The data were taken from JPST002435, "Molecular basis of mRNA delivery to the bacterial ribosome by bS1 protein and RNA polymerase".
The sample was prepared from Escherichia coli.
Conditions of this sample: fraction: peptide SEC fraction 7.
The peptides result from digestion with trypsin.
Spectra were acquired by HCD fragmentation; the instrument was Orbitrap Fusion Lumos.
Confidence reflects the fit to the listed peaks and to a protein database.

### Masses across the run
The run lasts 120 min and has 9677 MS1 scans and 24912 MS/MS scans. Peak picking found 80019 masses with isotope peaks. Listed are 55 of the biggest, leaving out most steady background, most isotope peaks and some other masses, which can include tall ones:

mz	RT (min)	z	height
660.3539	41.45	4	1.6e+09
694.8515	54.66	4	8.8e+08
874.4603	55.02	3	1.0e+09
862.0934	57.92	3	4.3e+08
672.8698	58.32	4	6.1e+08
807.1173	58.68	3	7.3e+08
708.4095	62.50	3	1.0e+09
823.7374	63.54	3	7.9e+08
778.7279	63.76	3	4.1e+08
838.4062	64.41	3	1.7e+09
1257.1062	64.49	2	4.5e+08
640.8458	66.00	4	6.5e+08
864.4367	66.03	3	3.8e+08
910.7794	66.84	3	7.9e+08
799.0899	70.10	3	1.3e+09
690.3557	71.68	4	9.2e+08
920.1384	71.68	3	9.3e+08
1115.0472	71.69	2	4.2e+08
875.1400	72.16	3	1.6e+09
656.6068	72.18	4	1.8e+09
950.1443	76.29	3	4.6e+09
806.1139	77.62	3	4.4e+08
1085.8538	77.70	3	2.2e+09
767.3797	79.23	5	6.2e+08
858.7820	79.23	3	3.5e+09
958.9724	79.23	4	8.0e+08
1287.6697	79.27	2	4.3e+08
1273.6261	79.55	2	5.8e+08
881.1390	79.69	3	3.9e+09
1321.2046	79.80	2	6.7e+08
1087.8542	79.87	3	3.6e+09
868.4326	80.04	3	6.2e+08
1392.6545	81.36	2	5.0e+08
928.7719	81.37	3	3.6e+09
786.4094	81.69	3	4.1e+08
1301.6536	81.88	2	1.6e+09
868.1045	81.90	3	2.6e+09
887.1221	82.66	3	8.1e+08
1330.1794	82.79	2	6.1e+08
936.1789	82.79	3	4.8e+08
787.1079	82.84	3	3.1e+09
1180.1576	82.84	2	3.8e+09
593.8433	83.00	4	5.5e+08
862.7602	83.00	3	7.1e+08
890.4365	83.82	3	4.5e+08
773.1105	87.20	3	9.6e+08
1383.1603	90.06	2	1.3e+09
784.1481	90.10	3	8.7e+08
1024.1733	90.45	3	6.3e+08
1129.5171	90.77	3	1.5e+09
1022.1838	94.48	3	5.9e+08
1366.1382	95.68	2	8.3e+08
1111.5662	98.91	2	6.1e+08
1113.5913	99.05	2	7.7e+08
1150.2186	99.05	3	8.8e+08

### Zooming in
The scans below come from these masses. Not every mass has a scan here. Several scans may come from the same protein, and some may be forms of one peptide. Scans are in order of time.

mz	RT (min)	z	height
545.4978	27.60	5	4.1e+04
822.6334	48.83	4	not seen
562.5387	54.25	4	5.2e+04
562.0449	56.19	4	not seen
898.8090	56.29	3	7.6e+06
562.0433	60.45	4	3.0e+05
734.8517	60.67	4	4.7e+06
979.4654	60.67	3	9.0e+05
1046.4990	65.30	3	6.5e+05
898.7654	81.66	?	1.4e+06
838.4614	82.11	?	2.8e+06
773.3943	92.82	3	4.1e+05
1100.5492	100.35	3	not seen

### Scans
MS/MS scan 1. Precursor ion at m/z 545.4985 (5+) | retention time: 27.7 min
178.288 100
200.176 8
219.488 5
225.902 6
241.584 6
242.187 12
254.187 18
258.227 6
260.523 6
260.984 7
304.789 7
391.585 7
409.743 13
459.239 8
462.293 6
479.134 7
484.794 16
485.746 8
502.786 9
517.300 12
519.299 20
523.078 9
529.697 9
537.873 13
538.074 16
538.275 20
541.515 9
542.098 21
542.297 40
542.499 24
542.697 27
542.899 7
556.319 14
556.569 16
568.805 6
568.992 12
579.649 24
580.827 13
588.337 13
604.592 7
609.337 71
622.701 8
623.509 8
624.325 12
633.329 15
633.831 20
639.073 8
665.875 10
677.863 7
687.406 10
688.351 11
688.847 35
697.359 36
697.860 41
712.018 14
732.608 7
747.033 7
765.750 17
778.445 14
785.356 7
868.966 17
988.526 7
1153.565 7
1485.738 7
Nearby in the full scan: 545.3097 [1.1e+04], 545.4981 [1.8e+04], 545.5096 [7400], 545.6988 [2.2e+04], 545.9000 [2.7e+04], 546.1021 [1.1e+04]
Identified fragments: y4 462.293, y10^2 568.805, y11^2 +E 633.329, y12^2 +Q 697.359, b11^2 580.827, b12^2 +G 609.337, b13^2 +I 665.875, y11-18^2 624.325, y12-18^2 688.351, y12-17^2 688.847, y11^2+i 633.831, y12^2+i 697.860
Call: TKAEFVRISGAGIQESHVHDVTITK
Confidence: 90%
Source protein: Inosine-5'-monophosphate dehydrogenase (guaB, P0ADG8)

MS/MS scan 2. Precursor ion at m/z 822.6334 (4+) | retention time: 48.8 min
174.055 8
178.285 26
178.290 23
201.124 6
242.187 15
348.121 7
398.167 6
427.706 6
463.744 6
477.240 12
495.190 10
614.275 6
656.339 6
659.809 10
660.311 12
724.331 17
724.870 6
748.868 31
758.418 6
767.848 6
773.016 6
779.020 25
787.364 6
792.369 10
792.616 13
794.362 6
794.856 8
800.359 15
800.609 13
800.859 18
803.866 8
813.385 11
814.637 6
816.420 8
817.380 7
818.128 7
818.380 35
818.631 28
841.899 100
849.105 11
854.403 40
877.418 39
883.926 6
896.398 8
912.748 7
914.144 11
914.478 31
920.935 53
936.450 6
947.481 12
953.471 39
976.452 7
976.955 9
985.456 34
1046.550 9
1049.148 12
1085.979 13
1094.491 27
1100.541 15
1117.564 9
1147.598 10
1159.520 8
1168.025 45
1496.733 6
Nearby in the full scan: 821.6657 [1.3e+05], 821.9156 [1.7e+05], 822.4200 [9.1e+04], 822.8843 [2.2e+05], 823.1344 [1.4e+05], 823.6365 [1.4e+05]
Identified fragments: y8 947.481, y9 +V 1046.550, y10 +T 1147.598, y13 +GEY 1496.733, y13^2 748.868, y14^2 +E 813.385, y15^2 +G 841.899, y16^2 +A 877.418, y17^2 +S 920.935, y18^2 +E 985.456, y19^2 +W[Dioxidation] 1094.491, y20^2 +F 1168.025, y20^3 779.020, y28^3 1049.148, b9 854.403, b9^2 427.706, b10 +V 953.471, b10^2 477.240, b11 +F 1100.541, b12^2 +W[Dioxidation] 659.809, b13^2 +E 724.331, b14^2 +S 767.848, b17^2 +AGE 896.398, y18-18^2 976.452, y19-17^2 1085.979, y20-17^2 1159.520, b10-17 936.450, b15-18^2 794.362, b15-17^2 794.856, p-18^4 818.128, p-17^4 818.380, int. TV 201.124, int. W[Dioxidation]E 348.121, int. PENG 398.167, int. FW[Dioxidation]E 495.190, b12^2+i 660.311, p-17^4+i 818.631, y18-18^2+i 976.955
Call: AAGEKPENGVFW[Dioxidation]ESAGEGEYTVADITKEDR
Confidence: 40%
Source protein: Chaperone protein HtpG (htpG, P0A6Z5), if the peptide is right

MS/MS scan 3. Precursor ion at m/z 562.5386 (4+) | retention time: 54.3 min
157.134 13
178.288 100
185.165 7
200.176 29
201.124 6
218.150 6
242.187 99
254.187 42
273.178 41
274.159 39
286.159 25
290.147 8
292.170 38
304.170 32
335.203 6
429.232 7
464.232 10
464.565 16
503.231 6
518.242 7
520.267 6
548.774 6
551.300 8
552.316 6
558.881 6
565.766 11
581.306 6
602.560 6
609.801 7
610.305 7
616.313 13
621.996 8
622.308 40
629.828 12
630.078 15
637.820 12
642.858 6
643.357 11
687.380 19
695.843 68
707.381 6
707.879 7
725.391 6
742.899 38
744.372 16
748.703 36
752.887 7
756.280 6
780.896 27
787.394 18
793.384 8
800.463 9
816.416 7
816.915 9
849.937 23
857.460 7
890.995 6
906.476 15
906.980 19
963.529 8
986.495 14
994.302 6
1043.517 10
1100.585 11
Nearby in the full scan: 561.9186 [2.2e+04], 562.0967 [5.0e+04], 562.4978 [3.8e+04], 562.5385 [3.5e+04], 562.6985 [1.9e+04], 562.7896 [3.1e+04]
Identified fragments: y2 +AK 218.150, y5 +PEH 581.306, y7 +PD 793.384, y10^2 +EAH 565.766, y11^2 +I 622.308, y12^2 +F 695.843, y12^3 464.232, y14^2 +GL 780.896, y15^2 +A 816.416, b6 503.231, b7 +L 616.313, b9 +AG 744.372, b10 +L 857.460, y2-17 201.124, b7-64 552.316, y12^3+i 464.565, y15^2+i 816.915
Call: AGM[Oxidation]AVGLAGLFIEAHPDPEHAK
Confidence: 90%
Source protein: 2-dehydro-3-deoxyphosphooctonate aldolase (kdsA, Q8XDE7)

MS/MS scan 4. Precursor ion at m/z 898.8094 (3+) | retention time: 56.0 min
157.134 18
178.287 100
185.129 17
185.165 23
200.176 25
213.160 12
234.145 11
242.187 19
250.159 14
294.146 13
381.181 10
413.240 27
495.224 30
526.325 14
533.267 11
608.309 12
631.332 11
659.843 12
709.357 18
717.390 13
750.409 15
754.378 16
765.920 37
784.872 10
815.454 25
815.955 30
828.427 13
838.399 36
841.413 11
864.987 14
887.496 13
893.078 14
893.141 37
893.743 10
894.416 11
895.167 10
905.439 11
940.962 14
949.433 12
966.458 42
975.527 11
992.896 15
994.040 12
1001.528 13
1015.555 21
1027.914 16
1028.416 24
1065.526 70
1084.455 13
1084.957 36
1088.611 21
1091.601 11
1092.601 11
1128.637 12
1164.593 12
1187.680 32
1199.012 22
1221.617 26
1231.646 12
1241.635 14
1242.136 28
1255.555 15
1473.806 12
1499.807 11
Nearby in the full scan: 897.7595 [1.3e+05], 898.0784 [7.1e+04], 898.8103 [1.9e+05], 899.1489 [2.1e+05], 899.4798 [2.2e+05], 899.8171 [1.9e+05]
Identified fragments: y2 +SK 234.145, y3 +M[Oxidation] 381.181, y4 +N 495.224, y5 +L 608.309, y6 +T 709.357, y7 +E 838.399, y8 +Q 966.458, y9 +V 1065.526, y9^2 533.267, y10 +V 1164.593, y11 +G 1221.617, y14^2 +TGQ 754.378, y24^2 1241.635, b2 +VL 213.160, b11 1088.611, b12 +V 1187.680, b15 +TGQ 1473.806, b16^2 +G 765.920, b17^2 +V 815.454, b18^2 +V 864.987, y8-17 949.433, y9-64 1001.528, b22-18^2 1091.601, a2 185.165, p-17^3 893.141, b17^2+i 815.955, y24^2+i 1242.136
Call: VLPITIHGDAAVTGQGVVQETLNM[Oxidation]SK
Confidence: 99%
Source protein: 2-oxoglutarate dehydrogenase E1 component (sucA, P0AFG5)

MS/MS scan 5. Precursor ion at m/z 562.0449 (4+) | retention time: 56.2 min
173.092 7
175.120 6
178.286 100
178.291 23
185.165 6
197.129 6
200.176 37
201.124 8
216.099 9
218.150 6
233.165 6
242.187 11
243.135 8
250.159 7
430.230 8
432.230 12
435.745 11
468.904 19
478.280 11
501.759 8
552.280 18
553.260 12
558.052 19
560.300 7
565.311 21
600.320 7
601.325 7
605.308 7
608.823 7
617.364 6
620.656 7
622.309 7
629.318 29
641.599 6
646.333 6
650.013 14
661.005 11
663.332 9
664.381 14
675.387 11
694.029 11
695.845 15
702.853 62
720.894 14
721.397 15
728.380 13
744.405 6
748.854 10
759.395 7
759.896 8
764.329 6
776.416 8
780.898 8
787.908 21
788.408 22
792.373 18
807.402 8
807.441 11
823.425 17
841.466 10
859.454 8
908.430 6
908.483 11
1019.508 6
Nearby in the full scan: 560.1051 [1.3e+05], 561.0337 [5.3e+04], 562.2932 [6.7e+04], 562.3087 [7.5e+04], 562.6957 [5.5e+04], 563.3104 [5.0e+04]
Identified fragments: no ion series assigned
Call: no reliable match

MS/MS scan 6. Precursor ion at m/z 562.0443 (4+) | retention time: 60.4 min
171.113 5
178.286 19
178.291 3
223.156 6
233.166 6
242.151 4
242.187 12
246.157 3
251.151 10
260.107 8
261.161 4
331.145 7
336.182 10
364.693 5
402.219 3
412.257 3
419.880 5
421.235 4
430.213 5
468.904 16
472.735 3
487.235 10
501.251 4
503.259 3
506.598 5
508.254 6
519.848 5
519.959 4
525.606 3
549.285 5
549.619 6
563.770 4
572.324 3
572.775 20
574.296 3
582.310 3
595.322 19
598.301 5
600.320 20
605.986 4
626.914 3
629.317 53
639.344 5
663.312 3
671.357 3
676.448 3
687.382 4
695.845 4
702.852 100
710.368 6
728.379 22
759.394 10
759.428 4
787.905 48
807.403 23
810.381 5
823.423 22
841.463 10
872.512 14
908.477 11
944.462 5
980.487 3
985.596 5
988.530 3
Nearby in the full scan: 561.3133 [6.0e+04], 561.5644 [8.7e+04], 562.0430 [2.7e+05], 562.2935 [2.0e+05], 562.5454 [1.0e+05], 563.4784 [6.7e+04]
Identified fragments: y5 595.322, y7 +PD 807.403, y8 +H 944.462, y8^2 472.735, y9^2 +A 508.254, y10^2 +E 572.775, y11^2 +I 629.317, y11^3 419.880, y12^2 +F 702.852, y12^3 468.904, y13^2 +L 759.394, y13^3 506.598, y14^2 +G 787.905, y14^3 525.606, y15^2 +A 823.423, y15^3 549.285, y17^2 +GL 908.477, y17^3 605.986, b3 +AGM 260.107, b4 +A 331.145, b5 +V 430.213, b6 +G 487.235, b7 +L 600.320, b8 +A 671.357, b9 +G 728.379, b10 +L 841.463, b11 +F 988.530, y10-18^2 563.770, b7-18 582.310, b9-18 710.368, a5 402.219, a7 572.324, int. AV 171.113, int. LF-28 233.166, int. GLA 242.151, int. LF 261.161, y15^3+i 549.619
Call: AGMAVGLAGLFIEAHPDPE[Methyl]HAK
Confidence: 85%
Source protein: 2-dehydro-3-deoxyphosphooctonate aldolase (kdsA, Q8XDE7)

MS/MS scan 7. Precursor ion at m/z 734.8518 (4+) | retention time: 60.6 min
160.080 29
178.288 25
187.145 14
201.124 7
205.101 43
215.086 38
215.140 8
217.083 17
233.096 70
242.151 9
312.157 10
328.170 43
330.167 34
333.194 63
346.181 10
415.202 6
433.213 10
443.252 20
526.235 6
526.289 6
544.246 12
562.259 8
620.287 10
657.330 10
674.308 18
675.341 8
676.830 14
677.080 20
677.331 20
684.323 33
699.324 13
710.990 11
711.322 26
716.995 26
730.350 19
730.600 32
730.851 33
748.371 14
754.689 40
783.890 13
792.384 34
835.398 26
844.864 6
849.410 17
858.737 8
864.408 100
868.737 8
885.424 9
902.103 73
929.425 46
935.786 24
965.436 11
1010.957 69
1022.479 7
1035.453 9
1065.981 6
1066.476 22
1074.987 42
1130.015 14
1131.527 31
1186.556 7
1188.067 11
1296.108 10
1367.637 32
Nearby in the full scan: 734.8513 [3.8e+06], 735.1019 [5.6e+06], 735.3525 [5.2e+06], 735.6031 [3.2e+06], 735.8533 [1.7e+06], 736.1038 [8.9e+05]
Identified fragments: y2 +WK 333.194, y5 +HND 699.324, y7 +SV 885.424, y12 1367.637, y12^2 684.323, y13^2 +K 748.371, y14^2 +A 783.890, y15^2 +M 849.410, y16^2 +C[Carbamidomethyl] 929.425, y17^2 +Y 1010.957, y17^3 674.308, y18^2 +Q 1074.987, y18^3 716.995, y19^2 +L 1131.527, y19^3 754.689, y21^3 +EL 835.398, y22^2 +S 1296.108, y22^3 864.408, y23^3 +I 902.103, y23^4 676.830, y24^3 +T 935.786, b2 +MT 233.096, b3 +I 346.181, b4 +S 433.213, b5 +E 562.259, b6 +L 675.341, b21^2 1188.067, b21^3 792.384, b23^3 +ND 868.737, y18-18^2 1065.981, y18-17^2 1066.476, b2-18 215.086, b3-18 328.170, b4-18 415.202, b5-18 544.246, b6-18 657.330, a2 205.101, p-18^4 730.350, p-17^4 730.600, int. TI-28 187.145, int. IS 201.124, int. TI 215.140, int. SE 217.083, int. LQ 242.151, int. ISE-18 312.157, int. ISE 330.167, int. ISEL 443.252, y23^4+i 677.080, y23^4+2i 677.331, p-17^4+i 730.851
Call: MTISELLQYC[Carbamidomethyl]MAKPGAEQSVHNDWK
Confidence: 99%
Source protein: Uncharacterized protein YjbR (yjbR, P0AF51)

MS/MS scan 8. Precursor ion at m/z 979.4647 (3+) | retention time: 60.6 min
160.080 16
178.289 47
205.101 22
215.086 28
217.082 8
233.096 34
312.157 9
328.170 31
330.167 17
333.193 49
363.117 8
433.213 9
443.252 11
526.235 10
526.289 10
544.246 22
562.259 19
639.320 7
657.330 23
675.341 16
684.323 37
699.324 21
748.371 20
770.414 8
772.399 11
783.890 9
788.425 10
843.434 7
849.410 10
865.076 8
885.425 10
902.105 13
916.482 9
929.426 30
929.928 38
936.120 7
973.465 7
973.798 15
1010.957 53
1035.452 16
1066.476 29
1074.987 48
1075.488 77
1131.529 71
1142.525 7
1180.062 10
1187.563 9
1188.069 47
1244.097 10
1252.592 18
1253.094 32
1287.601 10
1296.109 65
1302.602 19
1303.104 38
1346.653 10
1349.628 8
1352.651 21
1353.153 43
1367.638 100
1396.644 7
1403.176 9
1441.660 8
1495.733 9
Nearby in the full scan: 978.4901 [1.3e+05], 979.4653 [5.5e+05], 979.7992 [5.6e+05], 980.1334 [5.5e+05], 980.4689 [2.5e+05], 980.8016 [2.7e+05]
Same neutral mass as scan 7, in a different charge state and at about the same time. Recurring here: scan 7's y14^2, y15^2, y16^2, y17^2, y18^2, y19^2, y22^2 and y23^3.
Identified fragments: y2 +WK 333.193, y5 +HND 699.324, y7 +SV 885.425, y9 +EQ 1142.525, y12 +PGA 1367.638, y12^2 684.323, y13 +K 1495.733, y13^2 748.371, y14^2 +A 783.890, y15^2 +M 849.410, y16^2 +C[Carbamidomethyl] 929.426, y17^2 +Y 1010.957, y18^2 +Q 1074.987, y19^2 +L 1131.529, y21^2 +EL 1252.592, y22^2 +S 1296.109, y23^2 +I 1352.651, y23^3 902.105, y24^2 +T 1403.176, b2 +MT 233.096, b4 +IS 433.213, b5 +E 562.259, b6 +L 675.341, b7 +L 788.425, b8 +Q 916.482, b12 1441.660, b21^2 1188.069, b23^2 +ND 1302.602, y12-18 1349.628, y18-17^2 1066.476, y22-17^2 1287.601, b2-18 215.086, b3-18 328.170, b5-18 544.246, b6-18 657.330, b7-18 770.414, a2 205.101, p-18^3 973.465, p-17^3 973.798, int. SE 217.082, int. ISE-18 312.157, int. ISE 330.167, int. C[Carbamidomethyl]MA 363.117, int. ISEL 443.252, y16^2+i 929.928, y18^2+i 1075.488, y21^2+i 1253.094, b23^2+i 1303.104, y23^2+i 1353.153
Call: MTISELLQYC[Carbamidomethyl]MAKPGAEQSVHNDWK
Confidence: 99%
Source protein: Uncharacterized protein YjbR (yjbR, P0AF51)

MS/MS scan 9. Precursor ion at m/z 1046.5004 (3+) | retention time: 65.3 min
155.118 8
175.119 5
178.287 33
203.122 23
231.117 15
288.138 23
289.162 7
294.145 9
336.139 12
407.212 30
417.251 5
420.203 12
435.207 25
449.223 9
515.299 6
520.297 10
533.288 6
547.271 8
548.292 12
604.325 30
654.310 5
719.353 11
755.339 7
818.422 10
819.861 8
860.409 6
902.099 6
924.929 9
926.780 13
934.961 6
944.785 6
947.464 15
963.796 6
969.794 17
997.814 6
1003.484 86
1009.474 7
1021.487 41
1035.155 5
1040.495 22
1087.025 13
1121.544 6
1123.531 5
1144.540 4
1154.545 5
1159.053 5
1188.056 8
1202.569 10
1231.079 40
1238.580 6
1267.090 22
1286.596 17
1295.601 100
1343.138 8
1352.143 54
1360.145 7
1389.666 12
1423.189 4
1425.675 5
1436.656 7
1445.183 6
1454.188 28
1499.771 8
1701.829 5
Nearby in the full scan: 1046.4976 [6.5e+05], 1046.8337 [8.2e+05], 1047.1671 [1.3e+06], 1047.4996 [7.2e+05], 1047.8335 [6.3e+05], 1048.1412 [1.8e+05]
Identified fragments: y1 +R 175.119, y5 719.353, y6 +V 818.422, y7 +Q[Deamidated] 947.464, y13 1499.771, y17^2 1009.474, b23^2 1360.145, y11-17 1286.596, y16-18^2 934.961, y19-18^2 1121.544, b7-18 860.409, p-18^3 1040.495
Call: YLQLC[Carbamidomethyl]AEQNMQVC[Carbamidomethyl]VPSTPAQ[Deamidated]VYHMLR
Confidence: 60%
Source protein: 2-oxoglutarate dehydrogenase E1 component (sucA, P0AFG5), if the peptide is right

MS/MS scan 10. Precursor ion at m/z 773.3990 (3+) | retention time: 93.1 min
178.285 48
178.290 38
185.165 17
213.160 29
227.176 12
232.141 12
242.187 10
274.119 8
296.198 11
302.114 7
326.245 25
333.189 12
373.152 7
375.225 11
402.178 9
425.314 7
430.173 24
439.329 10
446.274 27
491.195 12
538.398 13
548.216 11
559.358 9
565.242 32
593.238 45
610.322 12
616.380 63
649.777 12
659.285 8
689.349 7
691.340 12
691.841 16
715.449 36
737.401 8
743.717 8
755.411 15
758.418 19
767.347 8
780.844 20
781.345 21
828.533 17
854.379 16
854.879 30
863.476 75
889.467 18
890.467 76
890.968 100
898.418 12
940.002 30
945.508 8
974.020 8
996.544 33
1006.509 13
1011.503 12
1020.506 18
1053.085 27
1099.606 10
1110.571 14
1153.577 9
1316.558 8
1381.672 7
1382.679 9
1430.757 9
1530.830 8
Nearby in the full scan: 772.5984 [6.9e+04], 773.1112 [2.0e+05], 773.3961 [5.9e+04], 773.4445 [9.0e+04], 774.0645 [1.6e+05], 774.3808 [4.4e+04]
Identified fragments: y2 +GR 232.141, y3 +T 333.189, y4 +I 446.274, y5 +I 559.358, y6 +G 616.380, y7 +V 715.449, y8 +L 828.533, y13 1430.757, y16^2 +PVV 863.476, b3 +N[Ammonia-loss]GF 302.114, b4 +A 373.152, b5 +G 430.173, b6 +Y 593.238, a3 274.119, a5 402.178, a6 565.242, int. PVV 296.198
Call: N[Ammonia-loss]GFAGYPVVTEENELVGIITGR
Confidence: 70%
Source protein: Inosine-5'-monophosphate dehydrogenase (guaB, P0ADG8), if the peptide is right

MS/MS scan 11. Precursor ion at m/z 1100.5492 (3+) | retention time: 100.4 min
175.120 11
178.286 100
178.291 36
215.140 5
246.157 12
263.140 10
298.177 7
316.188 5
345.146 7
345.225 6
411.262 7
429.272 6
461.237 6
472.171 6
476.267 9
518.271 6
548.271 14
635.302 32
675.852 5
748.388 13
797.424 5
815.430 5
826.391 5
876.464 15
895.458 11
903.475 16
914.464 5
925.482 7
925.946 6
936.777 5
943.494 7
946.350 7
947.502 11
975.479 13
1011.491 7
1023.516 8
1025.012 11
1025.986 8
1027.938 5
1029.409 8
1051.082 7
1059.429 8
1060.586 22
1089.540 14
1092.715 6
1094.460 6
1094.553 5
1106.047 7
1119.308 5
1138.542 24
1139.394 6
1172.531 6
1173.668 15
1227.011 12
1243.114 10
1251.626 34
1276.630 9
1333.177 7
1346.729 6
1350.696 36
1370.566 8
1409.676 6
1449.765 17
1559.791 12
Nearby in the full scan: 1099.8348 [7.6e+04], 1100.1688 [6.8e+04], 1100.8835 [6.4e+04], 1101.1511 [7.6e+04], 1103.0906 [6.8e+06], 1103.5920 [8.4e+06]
Identified fragments: y4 461.237, y5 +S 548.271, y6 +S 635.302, y7 +I 748.388, y8 +F 895.458, y9 +Q 1023.516, y10 +D 1138.542, y11 +I 1251.626, y12 +V 1350.696, y12^2 675.852, y13 +V 1449.765, y23^2 1243.114, b2 +TL 215.140, b3 +T 316.188, b4 +I 429.272, b7 +WEA 815.430, b8 +Q 943.494, b12 1409.676, b3-18 298.177, b4-18 411.262, b7-18 797.424, b8-18 925.482, p-18^3 1094.553
Call: TLTIWEAQFGDFANGAQVVIDQFISSGEQK
Confidence: 99%
Source protein: 2-oxoglutarate dehydrogenase E1 component (sucA, P0AFG5)

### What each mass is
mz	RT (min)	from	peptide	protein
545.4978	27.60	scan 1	TKAEFVRISGAGIQESHVHDVTITK	guaB
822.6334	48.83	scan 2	AAGEKPENGVFW[Dioxidation]ESAGEGEYTVADITKEDR (only a guess)	htpG, if the peptide is right
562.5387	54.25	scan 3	AGM[Oxidation]AVGLAGLFIEAHPDPEHAK	kdsA
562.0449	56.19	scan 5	not assigned	-
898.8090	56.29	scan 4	VLPITIHGDAAVTGQGVVQETLNM[Oxidation]SK	sucA
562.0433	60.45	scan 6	AGMAVGLAGLFIEAHPDPE[Methyl]HAK	kdsA
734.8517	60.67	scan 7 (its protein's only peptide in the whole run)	MTISELLQYC[Carbamidomethyl]MAKPGAEQSVHNDWK	yjbR (rests on one peptide)
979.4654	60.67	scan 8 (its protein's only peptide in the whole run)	MTISELLQYC[Carbamidomethyl]MAKPGAEQSVHNDWK	yjbR (rests on one peptide)
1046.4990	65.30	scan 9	YLQLC[Carbamidomethyl]AEQNMQVC[Carbamidomethyl]VPSTPAQ[Deamidated]VYHMLR (uncertain)	sucA, if the peptide is right
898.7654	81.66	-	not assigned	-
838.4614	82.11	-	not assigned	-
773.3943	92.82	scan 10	N[Ammonia-loss]GFAGYPVVTEENELVGIITGR (uncertain)	guaB, if the peptide is right
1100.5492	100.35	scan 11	TLTIWEAQFGDFANGAQVVIDQFISSGEQK	sucA

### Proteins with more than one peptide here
- Scans 4 and 11: 2 peptides of 2-oxoglutarate dehydrogenase E1 component (sucA, P0AFG5). These scans cover residues 349-374 and 678-707 of its 933 residues. Scan 9 may belong here too.